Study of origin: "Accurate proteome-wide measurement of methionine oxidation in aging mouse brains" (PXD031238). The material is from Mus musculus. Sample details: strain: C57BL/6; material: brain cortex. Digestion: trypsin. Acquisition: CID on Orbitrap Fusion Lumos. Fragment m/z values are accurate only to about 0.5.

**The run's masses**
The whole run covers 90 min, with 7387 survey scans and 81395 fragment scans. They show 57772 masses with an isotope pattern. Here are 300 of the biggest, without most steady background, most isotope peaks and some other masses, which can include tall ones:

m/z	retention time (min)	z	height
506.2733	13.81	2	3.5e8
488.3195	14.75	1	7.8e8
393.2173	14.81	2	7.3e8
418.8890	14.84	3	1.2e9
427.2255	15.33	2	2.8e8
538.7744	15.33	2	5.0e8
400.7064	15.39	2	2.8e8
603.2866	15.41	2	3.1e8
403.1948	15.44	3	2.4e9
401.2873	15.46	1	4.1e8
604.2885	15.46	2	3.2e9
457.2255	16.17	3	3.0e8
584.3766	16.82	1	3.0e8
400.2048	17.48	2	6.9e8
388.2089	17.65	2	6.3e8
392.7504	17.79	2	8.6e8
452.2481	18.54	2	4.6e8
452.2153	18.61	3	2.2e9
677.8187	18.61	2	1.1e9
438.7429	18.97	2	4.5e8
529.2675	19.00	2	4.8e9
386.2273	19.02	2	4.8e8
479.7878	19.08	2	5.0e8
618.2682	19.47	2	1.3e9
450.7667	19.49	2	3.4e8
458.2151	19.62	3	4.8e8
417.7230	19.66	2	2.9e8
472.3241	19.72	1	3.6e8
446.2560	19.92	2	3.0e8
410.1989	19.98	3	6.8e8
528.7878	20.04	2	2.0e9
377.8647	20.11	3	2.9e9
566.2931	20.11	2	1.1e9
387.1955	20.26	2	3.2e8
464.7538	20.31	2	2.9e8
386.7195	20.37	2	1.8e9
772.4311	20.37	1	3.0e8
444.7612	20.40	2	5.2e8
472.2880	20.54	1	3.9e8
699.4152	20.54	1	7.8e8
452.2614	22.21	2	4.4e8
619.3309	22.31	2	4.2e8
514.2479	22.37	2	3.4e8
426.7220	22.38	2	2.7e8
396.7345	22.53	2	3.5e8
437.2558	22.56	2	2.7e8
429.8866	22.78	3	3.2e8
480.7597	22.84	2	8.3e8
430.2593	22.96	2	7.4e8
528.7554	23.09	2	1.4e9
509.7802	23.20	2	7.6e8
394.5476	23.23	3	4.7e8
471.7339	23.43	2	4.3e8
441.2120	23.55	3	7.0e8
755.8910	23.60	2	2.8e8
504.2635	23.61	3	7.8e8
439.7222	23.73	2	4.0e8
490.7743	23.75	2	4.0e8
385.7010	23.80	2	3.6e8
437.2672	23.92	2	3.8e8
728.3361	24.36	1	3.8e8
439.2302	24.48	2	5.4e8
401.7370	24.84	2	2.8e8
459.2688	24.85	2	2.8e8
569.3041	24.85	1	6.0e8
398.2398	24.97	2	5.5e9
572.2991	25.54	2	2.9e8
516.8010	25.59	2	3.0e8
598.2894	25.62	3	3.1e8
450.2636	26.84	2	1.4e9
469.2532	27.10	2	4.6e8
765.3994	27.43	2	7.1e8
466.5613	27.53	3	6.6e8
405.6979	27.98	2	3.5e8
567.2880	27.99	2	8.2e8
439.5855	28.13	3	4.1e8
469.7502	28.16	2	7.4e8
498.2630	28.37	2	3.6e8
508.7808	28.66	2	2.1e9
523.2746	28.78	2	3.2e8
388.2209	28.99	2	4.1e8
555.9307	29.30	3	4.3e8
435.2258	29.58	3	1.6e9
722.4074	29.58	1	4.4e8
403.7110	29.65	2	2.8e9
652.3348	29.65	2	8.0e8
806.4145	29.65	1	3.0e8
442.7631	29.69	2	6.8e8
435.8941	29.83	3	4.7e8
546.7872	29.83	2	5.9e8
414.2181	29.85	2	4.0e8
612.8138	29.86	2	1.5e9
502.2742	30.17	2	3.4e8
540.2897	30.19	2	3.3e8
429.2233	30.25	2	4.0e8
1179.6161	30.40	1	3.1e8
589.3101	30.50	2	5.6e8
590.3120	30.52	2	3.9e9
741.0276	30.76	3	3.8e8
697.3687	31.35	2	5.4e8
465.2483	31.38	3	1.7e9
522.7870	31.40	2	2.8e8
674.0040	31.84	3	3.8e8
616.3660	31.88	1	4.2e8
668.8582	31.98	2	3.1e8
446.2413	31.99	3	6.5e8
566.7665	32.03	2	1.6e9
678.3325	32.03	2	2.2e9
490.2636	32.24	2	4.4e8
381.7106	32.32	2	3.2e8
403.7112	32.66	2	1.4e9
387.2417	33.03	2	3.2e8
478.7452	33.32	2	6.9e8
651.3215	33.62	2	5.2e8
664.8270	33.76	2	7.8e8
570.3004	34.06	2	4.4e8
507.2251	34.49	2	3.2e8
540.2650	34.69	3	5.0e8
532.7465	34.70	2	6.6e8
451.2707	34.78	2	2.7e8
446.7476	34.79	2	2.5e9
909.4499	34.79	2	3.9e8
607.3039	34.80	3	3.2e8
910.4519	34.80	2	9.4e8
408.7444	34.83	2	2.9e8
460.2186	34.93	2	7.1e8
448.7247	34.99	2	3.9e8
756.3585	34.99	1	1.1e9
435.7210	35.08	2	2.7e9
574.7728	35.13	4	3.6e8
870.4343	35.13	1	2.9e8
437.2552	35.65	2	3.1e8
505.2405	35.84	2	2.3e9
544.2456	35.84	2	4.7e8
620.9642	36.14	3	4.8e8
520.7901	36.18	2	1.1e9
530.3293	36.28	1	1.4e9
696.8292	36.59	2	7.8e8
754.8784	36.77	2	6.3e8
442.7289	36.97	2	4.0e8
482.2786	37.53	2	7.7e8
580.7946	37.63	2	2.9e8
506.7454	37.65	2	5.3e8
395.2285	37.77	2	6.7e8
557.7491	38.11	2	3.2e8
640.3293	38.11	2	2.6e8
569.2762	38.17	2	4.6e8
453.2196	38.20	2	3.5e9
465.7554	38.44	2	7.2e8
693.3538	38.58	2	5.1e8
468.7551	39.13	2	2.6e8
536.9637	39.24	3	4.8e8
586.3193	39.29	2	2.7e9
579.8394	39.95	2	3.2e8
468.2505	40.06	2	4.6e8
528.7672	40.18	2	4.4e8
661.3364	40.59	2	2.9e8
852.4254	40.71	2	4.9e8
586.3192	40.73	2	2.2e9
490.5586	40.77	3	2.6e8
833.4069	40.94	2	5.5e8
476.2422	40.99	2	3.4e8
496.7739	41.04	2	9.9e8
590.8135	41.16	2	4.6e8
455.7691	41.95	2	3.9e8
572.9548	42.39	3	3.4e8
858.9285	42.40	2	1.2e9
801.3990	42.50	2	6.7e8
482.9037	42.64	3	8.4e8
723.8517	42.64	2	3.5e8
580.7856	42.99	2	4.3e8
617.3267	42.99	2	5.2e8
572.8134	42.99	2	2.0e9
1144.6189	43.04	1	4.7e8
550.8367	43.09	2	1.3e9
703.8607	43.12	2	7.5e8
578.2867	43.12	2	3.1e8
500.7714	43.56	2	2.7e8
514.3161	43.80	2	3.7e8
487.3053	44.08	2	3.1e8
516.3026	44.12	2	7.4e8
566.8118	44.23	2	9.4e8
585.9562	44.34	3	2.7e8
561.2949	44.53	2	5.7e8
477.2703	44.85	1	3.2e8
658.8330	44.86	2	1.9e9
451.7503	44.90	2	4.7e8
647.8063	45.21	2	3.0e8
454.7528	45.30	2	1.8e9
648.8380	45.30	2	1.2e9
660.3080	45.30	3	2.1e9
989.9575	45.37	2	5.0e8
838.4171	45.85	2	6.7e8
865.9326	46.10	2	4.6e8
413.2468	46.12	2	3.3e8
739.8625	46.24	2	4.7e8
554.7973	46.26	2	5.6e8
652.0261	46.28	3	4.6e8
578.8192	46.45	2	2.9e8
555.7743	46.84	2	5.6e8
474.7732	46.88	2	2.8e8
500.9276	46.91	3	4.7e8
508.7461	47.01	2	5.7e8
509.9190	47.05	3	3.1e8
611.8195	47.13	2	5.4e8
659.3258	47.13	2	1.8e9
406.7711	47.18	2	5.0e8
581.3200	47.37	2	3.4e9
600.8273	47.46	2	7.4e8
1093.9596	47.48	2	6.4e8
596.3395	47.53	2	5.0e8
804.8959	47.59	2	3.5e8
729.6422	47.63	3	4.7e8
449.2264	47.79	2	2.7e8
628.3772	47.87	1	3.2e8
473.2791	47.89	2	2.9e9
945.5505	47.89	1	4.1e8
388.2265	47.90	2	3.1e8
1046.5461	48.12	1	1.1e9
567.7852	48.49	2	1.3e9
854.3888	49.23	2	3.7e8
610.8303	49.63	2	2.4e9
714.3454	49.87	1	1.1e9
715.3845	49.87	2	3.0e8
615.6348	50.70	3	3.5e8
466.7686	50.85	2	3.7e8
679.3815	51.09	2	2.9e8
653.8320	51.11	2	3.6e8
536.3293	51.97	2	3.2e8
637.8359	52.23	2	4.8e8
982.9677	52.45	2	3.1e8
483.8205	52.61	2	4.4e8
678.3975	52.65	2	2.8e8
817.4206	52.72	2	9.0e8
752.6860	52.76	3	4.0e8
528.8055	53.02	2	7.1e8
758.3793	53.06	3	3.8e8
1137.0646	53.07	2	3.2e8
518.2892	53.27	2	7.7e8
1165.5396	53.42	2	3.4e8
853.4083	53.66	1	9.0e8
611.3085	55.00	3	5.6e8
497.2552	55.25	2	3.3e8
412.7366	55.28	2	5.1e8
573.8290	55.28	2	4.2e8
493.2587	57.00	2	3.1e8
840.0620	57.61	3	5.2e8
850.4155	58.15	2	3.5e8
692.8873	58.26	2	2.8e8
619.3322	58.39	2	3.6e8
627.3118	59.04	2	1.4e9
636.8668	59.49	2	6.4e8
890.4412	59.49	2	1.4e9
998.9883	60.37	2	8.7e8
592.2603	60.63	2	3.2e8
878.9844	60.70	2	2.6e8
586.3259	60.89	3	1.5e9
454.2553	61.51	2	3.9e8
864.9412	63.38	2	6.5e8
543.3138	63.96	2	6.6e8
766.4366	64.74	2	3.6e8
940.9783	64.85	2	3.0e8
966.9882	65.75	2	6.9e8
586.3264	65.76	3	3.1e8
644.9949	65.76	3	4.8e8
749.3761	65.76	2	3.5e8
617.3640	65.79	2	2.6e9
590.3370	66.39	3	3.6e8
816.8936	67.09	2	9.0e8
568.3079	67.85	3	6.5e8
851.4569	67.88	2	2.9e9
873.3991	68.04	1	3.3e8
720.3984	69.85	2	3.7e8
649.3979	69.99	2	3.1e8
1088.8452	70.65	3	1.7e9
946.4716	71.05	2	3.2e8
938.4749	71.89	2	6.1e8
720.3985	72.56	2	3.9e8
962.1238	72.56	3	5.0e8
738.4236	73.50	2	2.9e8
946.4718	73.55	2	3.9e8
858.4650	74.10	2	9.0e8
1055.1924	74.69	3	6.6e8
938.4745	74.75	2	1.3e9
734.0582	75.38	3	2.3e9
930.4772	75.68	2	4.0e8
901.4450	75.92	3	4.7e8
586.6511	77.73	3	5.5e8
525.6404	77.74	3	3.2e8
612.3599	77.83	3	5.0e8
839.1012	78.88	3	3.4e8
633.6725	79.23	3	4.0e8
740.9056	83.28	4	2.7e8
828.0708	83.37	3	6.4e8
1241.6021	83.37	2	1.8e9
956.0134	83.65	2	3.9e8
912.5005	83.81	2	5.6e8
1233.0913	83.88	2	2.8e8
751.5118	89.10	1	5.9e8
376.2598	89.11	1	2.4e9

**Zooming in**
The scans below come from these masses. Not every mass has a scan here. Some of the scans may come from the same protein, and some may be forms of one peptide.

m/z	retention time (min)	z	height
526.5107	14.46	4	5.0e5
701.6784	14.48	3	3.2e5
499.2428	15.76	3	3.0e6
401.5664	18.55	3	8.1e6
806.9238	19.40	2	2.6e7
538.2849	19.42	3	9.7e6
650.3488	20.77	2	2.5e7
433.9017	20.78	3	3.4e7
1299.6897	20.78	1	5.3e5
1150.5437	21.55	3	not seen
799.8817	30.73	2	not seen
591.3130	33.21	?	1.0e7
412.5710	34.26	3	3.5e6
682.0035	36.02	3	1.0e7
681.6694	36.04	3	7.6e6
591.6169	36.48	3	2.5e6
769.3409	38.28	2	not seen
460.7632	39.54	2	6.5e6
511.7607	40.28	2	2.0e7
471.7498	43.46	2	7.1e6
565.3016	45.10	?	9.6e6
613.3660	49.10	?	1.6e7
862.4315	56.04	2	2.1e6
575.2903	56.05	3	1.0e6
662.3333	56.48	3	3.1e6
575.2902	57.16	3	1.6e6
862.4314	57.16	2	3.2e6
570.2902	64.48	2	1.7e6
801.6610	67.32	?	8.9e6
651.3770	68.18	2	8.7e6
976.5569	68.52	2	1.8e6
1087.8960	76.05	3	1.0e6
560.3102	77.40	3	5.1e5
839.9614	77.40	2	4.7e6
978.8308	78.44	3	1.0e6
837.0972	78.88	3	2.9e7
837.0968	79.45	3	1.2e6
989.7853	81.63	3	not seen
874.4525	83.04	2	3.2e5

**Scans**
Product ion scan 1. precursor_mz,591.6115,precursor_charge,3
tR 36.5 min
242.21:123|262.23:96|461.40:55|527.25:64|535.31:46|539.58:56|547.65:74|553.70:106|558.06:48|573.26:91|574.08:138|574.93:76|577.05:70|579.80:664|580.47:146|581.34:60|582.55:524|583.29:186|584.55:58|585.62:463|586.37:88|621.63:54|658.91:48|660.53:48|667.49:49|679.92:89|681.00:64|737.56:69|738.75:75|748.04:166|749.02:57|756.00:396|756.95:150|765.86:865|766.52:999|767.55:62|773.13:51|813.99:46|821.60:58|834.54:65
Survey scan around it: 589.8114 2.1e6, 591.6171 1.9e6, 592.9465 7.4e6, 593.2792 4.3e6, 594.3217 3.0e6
Proposed sequence: IFTVAQM[+15.9949]DDNSIQM[+15.9949]K - high
Protein: Solute carrier family 12 member 5 (Slc12a5, Q91V14) (or a close relative)
Fragment annotation: 535.31 is y4; 461.40 is b4; 660.53 is b6; 813.99 is b14^2; 748.04 is y13-18^2; 585.62 is p-18^3

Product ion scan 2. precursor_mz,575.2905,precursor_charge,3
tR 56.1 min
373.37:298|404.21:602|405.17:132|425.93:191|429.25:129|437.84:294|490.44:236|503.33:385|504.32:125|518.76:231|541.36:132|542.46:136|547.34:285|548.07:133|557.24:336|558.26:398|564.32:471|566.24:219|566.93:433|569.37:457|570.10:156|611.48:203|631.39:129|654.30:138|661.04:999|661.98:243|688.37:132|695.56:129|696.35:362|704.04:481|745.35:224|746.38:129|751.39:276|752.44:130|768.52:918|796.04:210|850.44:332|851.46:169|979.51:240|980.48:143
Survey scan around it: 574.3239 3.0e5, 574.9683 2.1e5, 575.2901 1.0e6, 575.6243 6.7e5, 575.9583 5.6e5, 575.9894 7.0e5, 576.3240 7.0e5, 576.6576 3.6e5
Proposed sequence: VLLM[+15.9949]EFVEGGQVNDR isolated at M+2 - high
Protein: AarF domain-containing protein kinase 1 (Adck1, Q9D0L4)
Fragment annotation: 404.21 is y3; 503.33 is y4; 631.39 is y5; 688.37 is y6; 745.35 is y7; 373.37 is y7^2; 437.84 is y8^2; 405.17 is y3 13C; 504.32 is y4 13C; 746.38 is y7 13C

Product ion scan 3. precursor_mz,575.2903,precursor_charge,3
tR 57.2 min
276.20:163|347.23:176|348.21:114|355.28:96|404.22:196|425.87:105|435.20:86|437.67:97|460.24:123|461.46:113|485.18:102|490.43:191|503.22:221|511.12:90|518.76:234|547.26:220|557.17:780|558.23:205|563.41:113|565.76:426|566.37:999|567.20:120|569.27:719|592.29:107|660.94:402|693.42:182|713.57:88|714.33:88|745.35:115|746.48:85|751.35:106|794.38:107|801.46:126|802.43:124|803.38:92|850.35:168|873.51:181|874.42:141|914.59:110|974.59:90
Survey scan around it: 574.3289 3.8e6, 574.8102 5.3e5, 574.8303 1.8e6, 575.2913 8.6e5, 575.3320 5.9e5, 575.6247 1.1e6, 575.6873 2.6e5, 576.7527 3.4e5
Proposed sequence: VLLM[+15.9949]EFVEGGQVNDR isolated at M+2 - low; alternatively MKAQEDFDKIELEK - very low
The evidence is split between these peptides.
Protein: AarF domain-containing protein kinase 1 (Adck1, Q9D0L4), if the peptide is right
Fragment annotation under the best match: 404.22 is y3; 503.22 is y4; 745.35 is y7; 437.67 is y8^2; 485.18 is y4-18

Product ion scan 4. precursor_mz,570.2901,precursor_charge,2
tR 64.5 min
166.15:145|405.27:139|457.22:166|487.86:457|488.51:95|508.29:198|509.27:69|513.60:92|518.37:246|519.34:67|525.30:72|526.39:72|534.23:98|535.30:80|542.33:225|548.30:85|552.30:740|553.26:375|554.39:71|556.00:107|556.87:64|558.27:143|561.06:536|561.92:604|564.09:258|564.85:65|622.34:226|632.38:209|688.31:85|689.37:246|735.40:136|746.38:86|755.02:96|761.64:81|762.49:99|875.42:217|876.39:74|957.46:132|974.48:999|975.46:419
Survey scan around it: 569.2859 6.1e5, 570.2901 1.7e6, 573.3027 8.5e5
Proposed sequence: YQILNNEVF - very high
Protein: Cytoplasmic FMR1-interacting protein 2 (Cyfip2, Q5SQX6)
Fragment annotation: 166.15 is y1; 508.29 is y4; 622.34 is y5; 735.40 is y6; 405.27 is b3; 518.37 is b4; 632.38 is b5; 746.38 is b6; 875.42 is b7; 974.48 is b8; 957.46 is b8-17; 561.06 is p-18^2; 509.27 is y4 13C; 519.34 is b4 13C; 876.39 is b7 13C; 975.46 is b8 13C

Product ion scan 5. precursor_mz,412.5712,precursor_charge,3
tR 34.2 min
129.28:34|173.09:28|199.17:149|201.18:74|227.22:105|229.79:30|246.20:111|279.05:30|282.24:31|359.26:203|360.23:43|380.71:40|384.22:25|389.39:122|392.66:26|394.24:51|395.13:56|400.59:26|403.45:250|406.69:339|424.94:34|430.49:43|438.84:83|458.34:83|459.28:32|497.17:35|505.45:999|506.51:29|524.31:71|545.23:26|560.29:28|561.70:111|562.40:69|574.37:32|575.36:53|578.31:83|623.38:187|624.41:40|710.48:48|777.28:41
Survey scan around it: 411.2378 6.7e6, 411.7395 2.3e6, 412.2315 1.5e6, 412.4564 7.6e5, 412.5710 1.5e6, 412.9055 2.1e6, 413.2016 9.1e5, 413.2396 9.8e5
Proposed sequence: no reliable match

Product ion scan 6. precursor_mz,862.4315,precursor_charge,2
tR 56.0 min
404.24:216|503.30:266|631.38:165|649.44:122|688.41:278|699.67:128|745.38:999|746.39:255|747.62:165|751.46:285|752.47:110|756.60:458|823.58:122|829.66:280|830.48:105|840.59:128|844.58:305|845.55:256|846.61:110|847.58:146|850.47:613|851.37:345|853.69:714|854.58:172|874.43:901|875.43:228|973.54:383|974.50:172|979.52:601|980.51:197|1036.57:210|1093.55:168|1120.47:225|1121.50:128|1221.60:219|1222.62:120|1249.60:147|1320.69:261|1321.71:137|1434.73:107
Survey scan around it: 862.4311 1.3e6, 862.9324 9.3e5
Proposed sequence: VLLM[+15.9949]EFVEGGQVNDR isolated at M+2 - very high
Protein: AarF domain-containing protein kinase 1 (Adck1, Q9D0L4)
Fragment annotation: 404.24 is y3; 503.30 is y4; 631.38 is y5; 688.41 is y6; 745.38 is y7; 874.43 is y8; 973.54 is y9; 1120.47 is y10; 1249.60 is y11; 746.39 is y7 13C; 875.43 is y8 13C; 974.50 is y9 13C; 1121.50 is y10 13C

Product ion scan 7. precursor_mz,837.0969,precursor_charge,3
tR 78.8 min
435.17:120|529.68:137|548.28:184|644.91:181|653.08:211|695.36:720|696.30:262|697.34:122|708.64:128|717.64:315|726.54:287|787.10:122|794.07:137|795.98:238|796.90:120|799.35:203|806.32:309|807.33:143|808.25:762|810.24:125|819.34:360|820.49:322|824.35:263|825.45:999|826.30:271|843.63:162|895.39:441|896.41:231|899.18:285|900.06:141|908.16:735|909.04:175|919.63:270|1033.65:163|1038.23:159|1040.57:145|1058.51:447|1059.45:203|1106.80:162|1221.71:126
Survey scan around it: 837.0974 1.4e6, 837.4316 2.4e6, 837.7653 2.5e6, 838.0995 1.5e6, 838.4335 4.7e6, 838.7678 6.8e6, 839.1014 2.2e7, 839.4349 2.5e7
Proposed sequence: RPLVLQLVNSTTEYAEFLHC[+47.9847]K - high
Protein: Dynamin-1 (Dnm1, P39053)
Fragment annotation: 435.17 is y3; 548.28 is y4; 695.36 is y5; 824.35 is y6; 895.39 is y7; 1058.51 is y8; 644.91 is y10^2; 795.98 is y13^2; 919.63 is b8; 1033.65 is b9; 1221.71 is b11; 726.54 is b13^2; 808.25 is b14^2; 843.63 is b15^2; 908.16 is b16^2; 1038.23 is b18^2; 1106.80 is b19^2; 806.32 is y6-18; 653.08 is b12-18^2; 717.64 is b13-18^2; 899.18 is b16-18^2; 696.30 is y5 13C; 896.41 is y7 13C; 1059.45 is y8 13C

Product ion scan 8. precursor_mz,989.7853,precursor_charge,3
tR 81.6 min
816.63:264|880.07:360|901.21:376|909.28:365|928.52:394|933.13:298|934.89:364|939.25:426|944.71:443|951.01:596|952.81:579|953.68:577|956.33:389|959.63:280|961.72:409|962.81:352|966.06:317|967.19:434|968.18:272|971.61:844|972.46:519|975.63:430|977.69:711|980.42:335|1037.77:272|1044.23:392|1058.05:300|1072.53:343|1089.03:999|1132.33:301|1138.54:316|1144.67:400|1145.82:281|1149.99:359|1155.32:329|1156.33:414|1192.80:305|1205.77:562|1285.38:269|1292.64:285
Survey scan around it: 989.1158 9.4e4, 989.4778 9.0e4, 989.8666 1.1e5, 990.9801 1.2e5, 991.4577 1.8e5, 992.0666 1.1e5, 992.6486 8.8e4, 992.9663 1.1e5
Proposed sequence: none found

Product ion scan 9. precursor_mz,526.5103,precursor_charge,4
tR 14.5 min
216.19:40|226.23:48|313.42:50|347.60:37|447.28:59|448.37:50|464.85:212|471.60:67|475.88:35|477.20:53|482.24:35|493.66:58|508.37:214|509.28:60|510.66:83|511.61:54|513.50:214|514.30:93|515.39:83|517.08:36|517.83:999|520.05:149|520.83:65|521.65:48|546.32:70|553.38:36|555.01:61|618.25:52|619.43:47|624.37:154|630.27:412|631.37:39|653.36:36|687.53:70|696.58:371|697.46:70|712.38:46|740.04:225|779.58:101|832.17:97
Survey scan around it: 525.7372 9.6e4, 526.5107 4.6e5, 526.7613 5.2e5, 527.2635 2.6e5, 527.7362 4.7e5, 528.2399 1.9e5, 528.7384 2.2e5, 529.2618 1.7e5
Proposed sequence: SKPQPSSPGHHDSSQVQATK - very high
Protein: Leucine zipper protein 2 (Luzp2, Q8BGY3)
Fragment annotation: 447.28 is y4; 546.32 is y5; 482.24 is y9^2; 696.58 is y13^2; 464.85 is y13^3; 740.04 is y14^2; 832.17 is y16^2; 630.27 is y18^3; 216.19 is b2; 712.38 is b7; 779.58 is b15^2

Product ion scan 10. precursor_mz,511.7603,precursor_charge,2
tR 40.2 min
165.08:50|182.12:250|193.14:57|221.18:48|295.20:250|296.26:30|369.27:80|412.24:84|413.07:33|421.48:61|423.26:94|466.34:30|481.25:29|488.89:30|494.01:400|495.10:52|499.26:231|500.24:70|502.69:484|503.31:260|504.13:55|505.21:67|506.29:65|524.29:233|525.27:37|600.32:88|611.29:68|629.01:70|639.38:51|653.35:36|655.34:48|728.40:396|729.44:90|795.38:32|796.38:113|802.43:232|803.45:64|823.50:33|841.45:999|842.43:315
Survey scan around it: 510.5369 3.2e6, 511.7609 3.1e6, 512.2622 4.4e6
Proposed sequence: AVGPSSTQLY - very high
Protein: Cytoplasmic FMR1-interacting protein 2 (Cyfip2, Q5SQX6) (or a close relative)
Fragment annotation: 182.12 is y1; 295.20 is y2; 423.26 is y3; 524.29 is y4; 611.29 is y5; 795.38 is y7; 412.24 is b5; 499.26 is b6; 600.32 is b7; 728.40 is b8; 841.45 is b9; 165.08 is y1-17; 481.25 is b6-18; 823.50 is b9-18; 502.69 is p-18^2; 413.07 is b5 13C; 500.24 is b6 13C; 525.27 is y4 13C; 729.44 is b8 13C; 842.43 is b9 13C

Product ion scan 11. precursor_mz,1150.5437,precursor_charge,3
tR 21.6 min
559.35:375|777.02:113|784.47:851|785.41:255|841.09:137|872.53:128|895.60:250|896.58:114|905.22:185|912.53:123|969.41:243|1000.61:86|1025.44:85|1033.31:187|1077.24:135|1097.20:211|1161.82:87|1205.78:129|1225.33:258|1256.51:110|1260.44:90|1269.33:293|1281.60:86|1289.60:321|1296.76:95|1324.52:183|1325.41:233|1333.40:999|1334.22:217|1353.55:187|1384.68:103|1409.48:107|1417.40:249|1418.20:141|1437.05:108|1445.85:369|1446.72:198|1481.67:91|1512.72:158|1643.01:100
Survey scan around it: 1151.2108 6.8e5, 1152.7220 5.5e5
Proposed sequence: GSASNAQQQQQQQQQQQQQQQQQPQPDLSK isolated at M+1 - very low; alternatively GSASNAQQQQQQQQQQ[+0.9840]QQQQQQQPQPDLSK - very low; alternatively GSASNAQQQQQQQQQ[+0.9840]QQQQQQQQPQPDLSK - very low; alternatively GSASNAQQQQQQQQQQQ[+0.9840]QQQQQQPQPDLSK - very low
Protein: Glucocorticoid receptor (Nr3c1, P06537), if the peptide is right
Fragment annotation under the best match: 559.35 is y5; 784.47 is y7; 912.53 is y8; 1296.76 is y11; 777.02 is y13^2; 841.09 is y14^2; 905.22 is y15^2; 969.41 is y16^2; 1033.31 is y17^2; 1097.20 is y18^2; 1225.33 is y20^2; 1289.60 is y21^2; 1353.55 is y22^2; 1417.40 is y23^2; 1481.67 is y24^2; 872.53 is b9; 1000.61 is b10; 1256.51 is b12; 1384.68 is b13; 1512.72 is b14; 1077.24 is b19^2; 1269.33 is b22^2; 1333.40 is b23^2; 1445.85 is b25^2; 1643.01 is b29-18^2; 785.41 is y7 13C

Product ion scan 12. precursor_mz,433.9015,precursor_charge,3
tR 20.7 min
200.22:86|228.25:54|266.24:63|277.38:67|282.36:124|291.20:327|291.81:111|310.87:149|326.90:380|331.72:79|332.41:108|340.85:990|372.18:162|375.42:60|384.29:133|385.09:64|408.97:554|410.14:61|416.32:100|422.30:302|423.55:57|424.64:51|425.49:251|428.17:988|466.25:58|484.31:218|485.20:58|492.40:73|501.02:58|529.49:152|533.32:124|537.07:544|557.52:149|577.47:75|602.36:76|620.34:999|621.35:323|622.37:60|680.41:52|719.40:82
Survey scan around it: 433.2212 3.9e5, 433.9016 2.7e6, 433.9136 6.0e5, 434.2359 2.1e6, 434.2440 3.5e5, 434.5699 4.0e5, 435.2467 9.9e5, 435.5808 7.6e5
Proposed sequence: NKGPSPVSSEGIK - very high
Protein: Solute carrier family 12 member 5 (Slc12a5, Q91V14)
Fragment annotation: 533.32 is y5; 620.34 is y6; 310.87 is y6^2; 719.40 is y7; 408.97 is y8^2; 501.02 is y10^2; 529.49 is y11^2; 484.31 is b5; 291.20 is b6^2; 680.41 is b7; 340.85 is b7^2; 384.29 is b8^2; 577.47 is b12^2; 602.36 is y6-18; 466.25 is b5-18; 331.72 is b7-18^2; 282.36 is b6-18^2 or b3-18; 485.20 is b5 13C; 621.35 is y6 13C

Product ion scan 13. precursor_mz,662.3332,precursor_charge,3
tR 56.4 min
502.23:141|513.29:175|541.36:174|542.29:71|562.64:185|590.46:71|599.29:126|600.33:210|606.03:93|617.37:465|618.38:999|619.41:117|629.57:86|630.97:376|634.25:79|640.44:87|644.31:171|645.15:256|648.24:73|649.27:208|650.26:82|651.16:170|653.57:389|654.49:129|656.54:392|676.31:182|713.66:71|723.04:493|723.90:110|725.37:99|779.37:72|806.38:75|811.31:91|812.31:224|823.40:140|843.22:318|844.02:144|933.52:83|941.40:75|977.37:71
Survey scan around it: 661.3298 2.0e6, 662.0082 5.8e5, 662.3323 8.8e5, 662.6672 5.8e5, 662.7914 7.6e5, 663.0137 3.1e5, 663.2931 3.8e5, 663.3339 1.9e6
Proposed sequence: IKDALPSPGEWEDLASEK - high
Protein: Ncoa7 protein (Ncoa7, B9EIW5)
Fragment annotation: 977.37 is y8; 630.97 is y11^2; 723.04 is y13^2; 779.37 is y14^2; 541.36 is b5; 725.37 is b7; 812.31 is b15^2; 644.31 is y6-18; 653.57 is b12-18^2; 656.54 is p-18^3; 542.29 is b5 13C

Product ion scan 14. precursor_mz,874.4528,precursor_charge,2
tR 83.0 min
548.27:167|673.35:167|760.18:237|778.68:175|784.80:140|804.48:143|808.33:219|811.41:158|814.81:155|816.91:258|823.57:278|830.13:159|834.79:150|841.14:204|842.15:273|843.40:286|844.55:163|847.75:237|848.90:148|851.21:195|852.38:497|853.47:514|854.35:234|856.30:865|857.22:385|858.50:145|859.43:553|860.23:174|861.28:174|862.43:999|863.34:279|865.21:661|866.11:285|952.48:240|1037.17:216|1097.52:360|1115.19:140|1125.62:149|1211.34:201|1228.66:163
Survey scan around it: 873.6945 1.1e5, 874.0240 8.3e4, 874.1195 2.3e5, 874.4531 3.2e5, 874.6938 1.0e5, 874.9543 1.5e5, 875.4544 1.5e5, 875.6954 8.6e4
Proposed sequence: not identified

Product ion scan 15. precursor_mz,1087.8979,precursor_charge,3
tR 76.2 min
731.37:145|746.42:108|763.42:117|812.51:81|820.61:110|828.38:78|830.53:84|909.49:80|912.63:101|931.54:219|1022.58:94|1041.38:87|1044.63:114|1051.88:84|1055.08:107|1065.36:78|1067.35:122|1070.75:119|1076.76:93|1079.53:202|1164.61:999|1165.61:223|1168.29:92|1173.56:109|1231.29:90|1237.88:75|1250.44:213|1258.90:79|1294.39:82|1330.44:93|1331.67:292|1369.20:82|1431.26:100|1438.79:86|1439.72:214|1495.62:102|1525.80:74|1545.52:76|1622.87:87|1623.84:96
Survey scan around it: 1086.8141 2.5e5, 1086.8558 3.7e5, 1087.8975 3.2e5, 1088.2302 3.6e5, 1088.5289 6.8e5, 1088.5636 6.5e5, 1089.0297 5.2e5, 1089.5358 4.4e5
Proposed sequence: TVAIPSGESQINQIALNPTGTFLYAASGN[+0.9840]AVR - low
Protein: Kinesin-like protein KIF21A (Kif21a, Q9QXL2), if the peptide is right
Fragment annotation: 746.42 is y8; 909.49 is y9; 1022.58 is y10; 1525.80 is y15; 763.42 is y15^2; 820.61 is y16^2; 912.63 is y18^2; 1495.62 is y29^2; 1438.79 is b14; 1622.87 is b16; 1258.90 is b24^2; 1294.39 is b25^2; 1065.36 is b11-18; 1168.29 is b23-18^2; 1623.84 is b16 13C

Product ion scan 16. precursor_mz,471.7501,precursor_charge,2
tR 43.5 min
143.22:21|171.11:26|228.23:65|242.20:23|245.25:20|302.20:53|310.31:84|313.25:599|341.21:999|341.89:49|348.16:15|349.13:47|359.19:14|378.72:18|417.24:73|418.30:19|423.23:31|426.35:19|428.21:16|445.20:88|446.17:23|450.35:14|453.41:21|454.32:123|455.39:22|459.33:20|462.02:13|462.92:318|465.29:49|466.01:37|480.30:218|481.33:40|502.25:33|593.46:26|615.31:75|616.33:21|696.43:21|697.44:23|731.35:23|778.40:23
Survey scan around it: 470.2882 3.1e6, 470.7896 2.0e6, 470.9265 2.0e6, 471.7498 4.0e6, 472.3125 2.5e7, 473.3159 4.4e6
Proposed sequence: EGYLGLYK - high
Protein: Solute carrier family 25 member 16 (Slc25a16, Q8C0K5)
Fragment annotation: 310.31 is y2; 423.23 is y3; 480.30 is y4; 593.46 is y5; 445.20 is b4-18; 502.25 is b5-18; 615.31 is b6-18; 778.40 is b7-18; 462.92 is p-18^2; 446.17 is b4-18 13C; 481.33 is y4 13C; 616.33 is b6-18 13C

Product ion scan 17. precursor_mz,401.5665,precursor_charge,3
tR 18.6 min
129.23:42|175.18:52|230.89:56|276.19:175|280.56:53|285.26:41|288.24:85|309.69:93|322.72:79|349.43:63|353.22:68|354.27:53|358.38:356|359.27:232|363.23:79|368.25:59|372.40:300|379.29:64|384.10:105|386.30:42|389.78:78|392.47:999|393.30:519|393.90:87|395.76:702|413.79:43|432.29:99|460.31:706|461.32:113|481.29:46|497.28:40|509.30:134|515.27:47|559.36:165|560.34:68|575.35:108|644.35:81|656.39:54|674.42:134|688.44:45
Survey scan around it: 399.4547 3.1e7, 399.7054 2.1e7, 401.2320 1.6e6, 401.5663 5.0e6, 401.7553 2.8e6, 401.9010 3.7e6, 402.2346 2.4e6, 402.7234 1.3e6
Proposed sequence: RKTEEVTALR - very high
Protein: Kinesin-like protein KIF21A (Kif21a, Q9QXL2)
Fragment annotation: 175.18 is y1; 288.24 is y2; 359.27 is y3; 460.31 is y4; 559.36 is y5; 688.44 is y6; 285.26 is b2; 386.30 is b3; 515.27 is b4; 644.35 is b5; 322.72 is b5^2; 372.40 is b6^2; 368.25 is b3-18; 497.28 is b4-18; 363.23 is b6-18^2; 413.79 is b7-18^2; 129.23 is a1; 358.38 is a3; 395.76 is p-18^3; 461.32 is y4 13C; 560.34 is y5 13C

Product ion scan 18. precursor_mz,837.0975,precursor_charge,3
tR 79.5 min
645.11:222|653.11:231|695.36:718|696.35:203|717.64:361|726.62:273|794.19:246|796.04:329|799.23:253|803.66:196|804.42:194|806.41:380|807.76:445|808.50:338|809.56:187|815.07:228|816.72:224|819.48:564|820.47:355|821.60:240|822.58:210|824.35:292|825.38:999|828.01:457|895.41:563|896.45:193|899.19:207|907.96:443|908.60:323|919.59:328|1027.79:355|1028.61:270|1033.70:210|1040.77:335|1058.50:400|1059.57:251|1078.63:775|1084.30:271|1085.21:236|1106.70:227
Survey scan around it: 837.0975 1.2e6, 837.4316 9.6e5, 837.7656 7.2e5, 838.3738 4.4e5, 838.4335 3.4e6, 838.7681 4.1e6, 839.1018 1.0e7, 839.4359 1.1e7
Proposed sequence: RPLVLQLVNSTTEYAEFLHC[+47.9847]K - very low
Protein: Dynamin-1 (Dnm1, P39053), if the peptide is right
Fragment annotation: 695.36 is y5; 824.35 is y6; 895.41 is y7; 1058.50 is y8; 645.11 is y10^2; 796.04 is y13^2; 919.59 is b8; 1033.70 is b9; 726.62 is b13^2; 907.96 is b16^2; 1106.70 is b19^2; 653.11 is b12-18^2; 899.19 is b16-18^2; 696.35 is y5 13C; 896.45 is y7 13C; 1059.57 is y8 13C

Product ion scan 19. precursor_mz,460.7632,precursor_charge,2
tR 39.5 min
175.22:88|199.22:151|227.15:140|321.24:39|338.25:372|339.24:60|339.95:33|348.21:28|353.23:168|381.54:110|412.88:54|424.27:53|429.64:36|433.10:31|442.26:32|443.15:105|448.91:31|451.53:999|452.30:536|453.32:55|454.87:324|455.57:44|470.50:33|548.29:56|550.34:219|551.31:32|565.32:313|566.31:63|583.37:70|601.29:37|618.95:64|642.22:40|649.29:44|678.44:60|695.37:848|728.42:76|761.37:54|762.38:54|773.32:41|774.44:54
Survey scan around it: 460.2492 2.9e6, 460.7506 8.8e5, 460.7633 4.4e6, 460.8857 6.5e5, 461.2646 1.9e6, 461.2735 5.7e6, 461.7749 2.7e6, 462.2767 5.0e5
Proposed sequence: ELQVLYR - very high
Protein: A-type potassium channel modulatory protein KCNIP1 (Kcnip1, Q9JJ57) (or a close relative)
Fragment annotation: 175.22 is y1; 338.25 is y2; 550.34 is y4; 678.44 is y5; 583.37 is b5; 321.24 is y2-17; 774.44 is y6-17; 353.23 is b3-18; 565.32 is b5-18; 728.42 is b6-18; 451.53 is p-18^2; 551.31 is y4 13C

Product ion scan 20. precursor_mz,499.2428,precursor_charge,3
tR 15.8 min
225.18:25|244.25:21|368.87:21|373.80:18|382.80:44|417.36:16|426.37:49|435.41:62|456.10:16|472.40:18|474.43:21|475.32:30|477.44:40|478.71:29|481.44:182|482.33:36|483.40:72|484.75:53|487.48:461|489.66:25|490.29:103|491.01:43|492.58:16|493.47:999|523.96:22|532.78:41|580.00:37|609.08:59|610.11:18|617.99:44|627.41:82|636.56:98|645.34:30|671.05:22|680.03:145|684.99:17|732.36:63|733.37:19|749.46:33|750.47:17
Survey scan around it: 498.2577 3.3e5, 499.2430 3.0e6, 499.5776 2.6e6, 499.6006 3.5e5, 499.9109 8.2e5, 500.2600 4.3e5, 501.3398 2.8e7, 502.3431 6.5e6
Proposed sequence: HSISSDHSNVSTPK - very high
Protein: Regulator of G-protein signaling 12 (Rgs12, Q8CGE9)
Fragment annotation: 244.25 is y2; 645.34 is y6; 732.36 is y7; 435.41 is y8^2; 580.00 is y11^2; 636.56 is y12^2; 680.03 is y13^2; 225.18 is b2; 382.80 is b7^2; 483.40 is b9^2; 532.78 is b10^2; 493.47 is p-18^3; 733.37 is y7 13C

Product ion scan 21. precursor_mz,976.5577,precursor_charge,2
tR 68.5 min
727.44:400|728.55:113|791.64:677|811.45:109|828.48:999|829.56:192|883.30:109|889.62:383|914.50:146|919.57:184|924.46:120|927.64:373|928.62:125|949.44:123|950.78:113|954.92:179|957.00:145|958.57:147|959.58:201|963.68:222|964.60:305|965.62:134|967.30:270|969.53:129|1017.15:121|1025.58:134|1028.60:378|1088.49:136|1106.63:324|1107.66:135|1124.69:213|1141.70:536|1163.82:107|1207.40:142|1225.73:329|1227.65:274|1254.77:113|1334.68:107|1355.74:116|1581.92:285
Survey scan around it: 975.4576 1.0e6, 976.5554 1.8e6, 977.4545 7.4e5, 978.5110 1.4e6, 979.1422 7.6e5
Proposed sequence: SSPVPETILTVTPAATVLR - very high
Protein: Protein ELFN1 (Elfn1, Q8C8T7)
Fragment annotation: 727.44 is y7; 828.48 is y8; 927.64 is y9; 1028.60 is y10; 1141.70 is y11; 1254.77 is y12; 1355.74 is y13; 1581.92 is y15; 791.64 is y15^2; 889.62 is y17^2; 811.45 is b8; 924.46 is b9; 1025.58 is b10; 1225.73 is b12; 1106.63 is b11-18; 1124.69 is b11 or y11-17; 728.55 is y7 13C; 829.56 is y8 13C; 928.62 is y9 13C; 1107.66 is b11-18 13C

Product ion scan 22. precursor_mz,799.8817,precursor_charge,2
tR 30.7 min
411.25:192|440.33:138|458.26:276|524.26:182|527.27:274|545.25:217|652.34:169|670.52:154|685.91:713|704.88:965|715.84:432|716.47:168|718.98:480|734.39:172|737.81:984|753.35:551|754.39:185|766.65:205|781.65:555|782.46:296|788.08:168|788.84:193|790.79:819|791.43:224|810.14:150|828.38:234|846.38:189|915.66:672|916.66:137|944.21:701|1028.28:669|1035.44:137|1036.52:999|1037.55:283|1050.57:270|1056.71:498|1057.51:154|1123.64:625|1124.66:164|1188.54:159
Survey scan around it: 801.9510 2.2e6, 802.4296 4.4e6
Proposed sequence: GTTSESPSVTQLSM[+15.9949]R isolated at M+2 - low
Protein: Ncoa7 protein (Ncoa7, B9EIW5), if the peptide is right
Fragment annotation: 846.38 is b9; 1188.54 is b12; 734.39 is y6-17; 458.26 is b5-18; 545.25 is b6-18; 828.38 is b9-18; 790.79 is p-17^2

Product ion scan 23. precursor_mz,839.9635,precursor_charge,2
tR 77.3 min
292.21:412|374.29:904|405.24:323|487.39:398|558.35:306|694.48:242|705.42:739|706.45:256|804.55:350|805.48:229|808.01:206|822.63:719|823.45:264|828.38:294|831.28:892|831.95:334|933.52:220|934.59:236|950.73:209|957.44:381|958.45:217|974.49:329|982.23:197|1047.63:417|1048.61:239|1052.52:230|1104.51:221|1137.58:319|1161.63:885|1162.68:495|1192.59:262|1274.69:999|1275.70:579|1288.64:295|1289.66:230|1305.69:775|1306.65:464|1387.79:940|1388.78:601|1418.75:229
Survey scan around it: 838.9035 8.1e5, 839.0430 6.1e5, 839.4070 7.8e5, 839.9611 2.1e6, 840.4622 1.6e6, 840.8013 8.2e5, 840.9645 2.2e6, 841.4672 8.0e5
Compared with scan 4, this peptide measures about 539.35 Da heavier. The peaks in common include scan 4's b3 and b8. Moved by the same mass: scan 4's y1 to 705.42 (y6 here), y4 to 1047.63 (y9 here), y5 to 1161.63 (y10 here), y6 to 1274.69 (y11 here).
Proposed sequence: YQILNNEVFAILNK - very high
Protein: Cytoplasmic FMR1-interacting protein 2 (Cyfip2, Q5SQX6)
Fragment annotation: 374.29 is y3; 487.39 is y4; 558.35 is y5; 705.42 is y6; 804.55 is y7; 933.52 is y8; 1047.63 is y9; 1161.63 is y10; 1274.69 is y11; 1387.79 is y12; 694.48 is y12^2; 292.21 is b2; 405.24 is b3; 974.49 is b8; 1192.59 is b10; 1305.69 is b11; 1418.75 is b12; 957.44 is b8-17; 1104.51 is b9-17; 1288.64 is b11-17; 831.28 is p-18^2; 831.95 is p-17^2; 706.45 is y6 13C; 805.48 is y7 13C; 958.45 is b8-17 13C; 1048.61 is y9 13C; 1162.68 is y10 13C; 1275.70 is y11 13C; 1289.66 is b11-17 13C; 1306.65 is b11 13C; 1388.78 is y12 13C

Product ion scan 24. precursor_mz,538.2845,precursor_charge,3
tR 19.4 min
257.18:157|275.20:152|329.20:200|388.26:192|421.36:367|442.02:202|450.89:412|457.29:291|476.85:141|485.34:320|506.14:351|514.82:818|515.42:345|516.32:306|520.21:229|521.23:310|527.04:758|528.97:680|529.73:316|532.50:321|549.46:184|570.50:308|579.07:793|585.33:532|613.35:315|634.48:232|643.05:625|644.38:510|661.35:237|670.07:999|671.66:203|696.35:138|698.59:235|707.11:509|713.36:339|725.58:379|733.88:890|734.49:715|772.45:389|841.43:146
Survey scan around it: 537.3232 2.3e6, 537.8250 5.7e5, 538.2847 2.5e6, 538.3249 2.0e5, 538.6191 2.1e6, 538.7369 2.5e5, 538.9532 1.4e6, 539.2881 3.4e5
Proposed sequence: SLQQQQQQQQLQK - very high
Protein: Misshapen-like kinase 1 (Mink1, Q9JM52)
Fragment annotation: 275.20 is y2; 388.26 is y3; 516.32 is y4; 644.38 is y5; 772.45 is y6; 450.89 is y7^2; 514.82 is y8^2; 579.07 is y9^2; 643.05 is y10^2; 707.11 is y11^2; 329.20 is b3; 457.29 is b4; 585.33 is b5; 713.36 is b6; 841.43 is b7; 421.36 is b7^2; 485.34 is b8^2; 549.46 is b9^2; 613.35 is b10^2; 670.07 is b11^2; 733.88 is b12^2; 257.18 is y2-18; 696.35 is b6-17; 532.50 is p-18^3

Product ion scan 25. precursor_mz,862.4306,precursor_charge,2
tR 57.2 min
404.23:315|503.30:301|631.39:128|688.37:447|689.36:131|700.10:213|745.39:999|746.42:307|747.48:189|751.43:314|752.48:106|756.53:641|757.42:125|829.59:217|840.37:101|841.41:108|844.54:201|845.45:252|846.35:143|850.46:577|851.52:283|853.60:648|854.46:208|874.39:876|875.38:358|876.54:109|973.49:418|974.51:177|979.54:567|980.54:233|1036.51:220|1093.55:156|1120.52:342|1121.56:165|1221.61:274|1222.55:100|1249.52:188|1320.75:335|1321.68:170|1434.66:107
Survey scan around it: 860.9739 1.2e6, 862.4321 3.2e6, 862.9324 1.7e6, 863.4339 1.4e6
Proposed sequence: VLLM[+15.9949]EFVEGGQVNDR isolated at M+2 - very high
Protein: AarF domain-containing protein kinase 1 (Adck1, Q9D0L4)
Fragment annotation: 404.23 is y3; 503.30 is y4; 631.39 is y5; 688.37 is y6; 745.39 is y7; 874.39 is y8; 973.49 is y9; 1120.52 is y10; 1249.52 is y11; 689.36 is y6 13C; 746.42 is y7 13C; 875.38 is y8 13C; 974.51 is y9 13C; 1121.56 is y10 13C

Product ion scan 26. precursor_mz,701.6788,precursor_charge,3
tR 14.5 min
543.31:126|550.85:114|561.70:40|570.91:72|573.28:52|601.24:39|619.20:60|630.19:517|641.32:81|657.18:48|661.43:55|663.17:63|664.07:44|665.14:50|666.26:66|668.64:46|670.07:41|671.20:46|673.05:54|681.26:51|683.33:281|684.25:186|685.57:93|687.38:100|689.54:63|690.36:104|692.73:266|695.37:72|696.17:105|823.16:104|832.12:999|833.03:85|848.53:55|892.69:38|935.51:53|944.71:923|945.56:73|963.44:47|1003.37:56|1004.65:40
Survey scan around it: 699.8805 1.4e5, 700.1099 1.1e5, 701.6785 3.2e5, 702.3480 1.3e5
Proposed sequence: SKPQPSSPGHHDSSQVQATK - high
Protein: Leucine zipper protein 2 (Luzp2, Q8BGY3)
Fragment annotation: 963.44 is y9; 550.85 is y10^2; 832.12 is y16^2; 944.71 is y18^2; 630.19 is y18^3; 1003.37 is b10; 570.91 is b11^2; 687.38 is y13-18^2; 695.37 is b7-17

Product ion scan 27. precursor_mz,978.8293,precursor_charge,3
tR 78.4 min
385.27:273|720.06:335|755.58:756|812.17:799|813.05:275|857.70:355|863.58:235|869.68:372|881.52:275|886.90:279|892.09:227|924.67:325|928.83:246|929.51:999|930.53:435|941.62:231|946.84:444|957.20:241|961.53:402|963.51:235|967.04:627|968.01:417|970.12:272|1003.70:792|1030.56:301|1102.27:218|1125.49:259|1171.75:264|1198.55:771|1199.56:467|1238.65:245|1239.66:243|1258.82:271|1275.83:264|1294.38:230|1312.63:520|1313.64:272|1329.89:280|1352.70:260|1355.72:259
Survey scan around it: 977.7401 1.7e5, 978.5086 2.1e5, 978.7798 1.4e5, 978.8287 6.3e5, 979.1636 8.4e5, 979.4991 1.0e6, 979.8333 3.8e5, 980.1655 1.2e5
Proposed sequence: TVAIPSGESQINQIALNPTGTFLYAASGN - low
Protein: Kinesin-like protein KIF21A (Kif21a, Q9QXL2), if the peptide is right
Fragment annotation: 1198.55 is y12; 1312.63 is y13; 385.27 is b4; 720.06 is b14^2; 755.58 is b15^2; 812.17 is b16^2; 1258.82 is b24^2; 1294.38 is b25^2; 1329.89 is b26^2; 1199.56 is y12 13C; 1313.64 is y13 13C

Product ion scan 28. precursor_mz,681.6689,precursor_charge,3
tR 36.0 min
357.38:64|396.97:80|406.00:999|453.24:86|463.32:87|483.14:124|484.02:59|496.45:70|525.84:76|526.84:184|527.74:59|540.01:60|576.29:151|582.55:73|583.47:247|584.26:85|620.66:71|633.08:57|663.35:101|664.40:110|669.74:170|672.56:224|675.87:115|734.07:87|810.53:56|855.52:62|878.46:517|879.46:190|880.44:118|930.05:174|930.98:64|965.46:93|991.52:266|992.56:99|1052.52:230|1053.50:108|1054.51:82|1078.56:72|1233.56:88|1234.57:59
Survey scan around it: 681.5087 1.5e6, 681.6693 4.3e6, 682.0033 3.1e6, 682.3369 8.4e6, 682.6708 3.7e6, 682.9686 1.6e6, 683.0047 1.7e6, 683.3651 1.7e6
Proposed sequence: YRLASSLSSLSSDIDDSAR - high
Protein: Tetratricopeptide repeat domain 6 (Ttc6, G3UYY4)
Fragment annotation: 483.14 is y9^2 or b9^2; 583.47 is y11^2 or b11^2; 878.46 is y8 or b8; 965.46 is b9 or y9

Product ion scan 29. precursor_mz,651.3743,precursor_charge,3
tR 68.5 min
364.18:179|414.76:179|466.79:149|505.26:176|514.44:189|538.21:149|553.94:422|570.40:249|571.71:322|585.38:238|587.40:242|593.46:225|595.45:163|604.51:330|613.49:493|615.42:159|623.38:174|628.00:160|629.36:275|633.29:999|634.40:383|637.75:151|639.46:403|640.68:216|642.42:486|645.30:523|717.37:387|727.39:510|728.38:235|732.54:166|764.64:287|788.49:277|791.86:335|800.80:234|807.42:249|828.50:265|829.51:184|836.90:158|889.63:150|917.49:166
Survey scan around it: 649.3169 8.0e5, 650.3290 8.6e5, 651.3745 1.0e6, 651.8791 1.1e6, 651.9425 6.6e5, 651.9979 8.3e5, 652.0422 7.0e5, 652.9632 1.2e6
The same neutral mass as scan 21, in a different charge state and at about the same time. The peaks in common include scan 21's y7, y8 and y15^2.
Proposed sequence: SSPVPETILTVTPAATVLR - high
Protein: Protein ELFN1 (Elfn1, Q8C8T7)
Fragment annotation: 727.39 is y7; 364.18 is y7^2; 828.50 is y8; 414.76 is y8^2; 571.71 is y11^2; 628.00 is y12^2; 791.86 is y15^2; 613.49 is b12^2; 553.94 is b11-18^2; 604.51 is b12-18^2; 889.63 is y17^2 or b18^2; 645.30 is p-18^3; 728.38 is y7 13C; 829.51 is y8 13C

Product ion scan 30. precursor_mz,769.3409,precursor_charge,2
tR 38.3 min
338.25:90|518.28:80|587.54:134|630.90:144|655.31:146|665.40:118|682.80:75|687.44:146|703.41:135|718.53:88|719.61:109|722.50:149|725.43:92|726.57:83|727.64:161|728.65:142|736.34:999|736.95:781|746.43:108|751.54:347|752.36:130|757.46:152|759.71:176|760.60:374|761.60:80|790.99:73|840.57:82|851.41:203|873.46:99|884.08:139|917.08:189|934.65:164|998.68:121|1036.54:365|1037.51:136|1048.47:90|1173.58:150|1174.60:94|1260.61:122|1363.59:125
Proposed sequence: M[+15.9949]QSHGQWFEVDR isolated at M+2 - very high
Protein: Copine-4 (Cpne4, Q8BLR2)
Fragment annotation: 518.28 is y4; 665.40 is y5; 851.41 is y6; 1036.54 is y8; 1173.58 is y9; 587.54 is y9^2; 1260.61 is y10; 630.90 is y10^2; 1037.51 is y8 13C; 1174.60 is y9 13C

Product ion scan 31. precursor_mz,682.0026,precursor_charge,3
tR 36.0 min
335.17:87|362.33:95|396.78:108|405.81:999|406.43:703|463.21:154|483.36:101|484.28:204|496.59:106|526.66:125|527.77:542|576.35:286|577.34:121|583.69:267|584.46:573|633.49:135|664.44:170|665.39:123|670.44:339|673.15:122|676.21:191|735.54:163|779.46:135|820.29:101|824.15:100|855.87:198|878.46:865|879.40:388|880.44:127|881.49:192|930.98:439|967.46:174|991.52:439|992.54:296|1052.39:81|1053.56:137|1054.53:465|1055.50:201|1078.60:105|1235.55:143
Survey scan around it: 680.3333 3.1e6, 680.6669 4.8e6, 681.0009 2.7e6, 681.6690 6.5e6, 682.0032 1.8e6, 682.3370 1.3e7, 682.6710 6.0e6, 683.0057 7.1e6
Proposed sequence: C[+57.0215]VC[+57.0215]SSC[+57.0215]GLEIVDKYLLK - moderate
Fragment annotation: 664.44 is y5; 779.46 is y6; 878.46 is y7; 991.52 is y8; 496.59 is y8^2; 484.28 is y12^3; 583.69 is b10^2; 633.49 is b11^2; 676.21 is p-18^3; 879.40 is y7 13C; 992.54 is y8 13C

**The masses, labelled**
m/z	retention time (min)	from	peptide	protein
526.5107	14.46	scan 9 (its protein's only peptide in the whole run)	SKPQPSSPGHHDSSQVQATK	Luzp2 (rests on one peptide)
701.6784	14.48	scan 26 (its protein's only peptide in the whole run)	SKPQPSSPGHHDSSQVQATK	Luzp2 (rests on one peptide)
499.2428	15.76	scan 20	HSISSDHSNVSTPK	Rgs12
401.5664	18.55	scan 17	RKTEEVTALR	Kif21a
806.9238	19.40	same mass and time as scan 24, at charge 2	SLQQQQQQQQLQK	Mink1
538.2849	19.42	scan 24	SLQQQQQQQQLQK	Mink1
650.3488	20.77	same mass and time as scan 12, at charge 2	NKGPSPVSSEGIK	Slc12a5
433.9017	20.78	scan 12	NKGPSPVSSEGIK	Slc12a5
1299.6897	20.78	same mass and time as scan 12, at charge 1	NKGPSPVSSEGIK	Slc12a5
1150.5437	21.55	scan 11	GSASNAQQQQQQQQQQQQQQQQQPQPDLSK isolated at M+1 (only a guess)	Nr3c1, if the peptide is right
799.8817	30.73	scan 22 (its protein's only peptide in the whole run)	GTTSESPSVTQLSM[+15.9949]R isolated at M+2 (only a guess)	Ncoa7, if the peptide is right (rests on one peptide)
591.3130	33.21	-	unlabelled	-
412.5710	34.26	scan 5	unlabelled	-
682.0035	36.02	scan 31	C[+57.0215]VC[+57.0215]SSC[+57.0215]GLEIVDKYLLK (uncertain)	-
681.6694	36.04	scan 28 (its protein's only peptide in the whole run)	YRLASSLSSLSSDIDDSAR	Ttc6 (rests on one peptide)
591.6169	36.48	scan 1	IFTVAQM[+15.9949]DDNSIQM[+15.9949]K	Slc12a5 (or a close relative)
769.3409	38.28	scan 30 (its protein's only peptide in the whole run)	M[+15.9949]QSHGQWFEVDR isolated at M+2	Cpne4 (rests on one peptide)
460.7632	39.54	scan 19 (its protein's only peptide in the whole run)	ELQVLYR	Kcnip1 (or a close relative) (rests on one peptide)
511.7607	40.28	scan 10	AVGPSSTQLY	Cyfip2 (or a close relative)
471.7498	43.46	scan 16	EGYLGLYK	Slc25a16
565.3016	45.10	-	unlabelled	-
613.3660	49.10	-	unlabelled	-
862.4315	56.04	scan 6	VLLM[+15.9949]EFVEGGQVNDR isolated at M+2	Adck1
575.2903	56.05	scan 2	VLLM[+15.9949]EFVEGGQVNDR isolated at M+2	Adck1
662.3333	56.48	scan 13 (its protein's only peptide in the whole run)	IKDALPSPGEWEDLASEK	Ncoa7 (rests on one peptide)
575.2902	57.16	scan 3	VLLM[+15.9949]EFVEGGQVNDR isolated at M+2 (uncertain)	Adck1, if the peptide is right
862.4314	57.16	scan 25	VLLM[+15.9949]EFVEGGQVNDR isolated at M+2	Adck1
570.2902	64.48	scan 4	YQILNNEVF	Cyfip2
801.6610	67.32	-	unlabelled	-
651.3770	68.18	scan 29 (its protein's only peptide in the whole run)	SSPVPETILTVTPAATVLR	Elfn1 (rests on one peptide)
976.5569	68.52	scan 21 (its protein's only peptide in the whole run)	SSPVPETILTVTPAATVLR	Elfn1 (rests on one peptide)
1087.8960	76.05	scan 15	TVAIPSGESQINQIALNPTGTFLYAASGN[+0.9840]AVR (uncertain)	Kif21a, if the peptide is right
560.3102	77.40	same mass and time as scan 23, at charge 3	YQILNNEVFAILNK	Cyfip2
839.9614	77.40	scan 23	YQILNNEVFAILNK	Cyfip2
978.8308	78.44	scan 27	TVAIPSGESQINQIALNPTGTFLYAASGN (uncertain)	Kif21a, if the peptide is right
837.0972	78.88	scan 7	RPLVLQLVNSTTEYAEFLHC[+47.9847]K	Dnm1
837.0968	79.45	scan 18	RPLVLQLVNSTTEYAEFLHC[+47.9847]K (only a guess)	Dnm1, if the peptide is right
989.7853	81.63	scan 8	unlabelled	-
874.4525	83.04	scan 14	unlabelled	-

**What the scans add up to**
- Scans 1 and 12: 2 peptides of Solute carrier family 12 member 5 (Slc12a5, Q91V14). These scans cover residues 881-895 and 1040-1052 of its 1138 residues. 1 of the peptides could also come from a close relative.
- Scans 4, 10 and 23: 3 peptides of Cytoplasmic FMR1-interacting protein 2 (Cyfip2, Q5SQX6). These scans cover residues 550-559 and 1210-1223 of its 1253 residues. 1 of the peptides could also come from a close relative.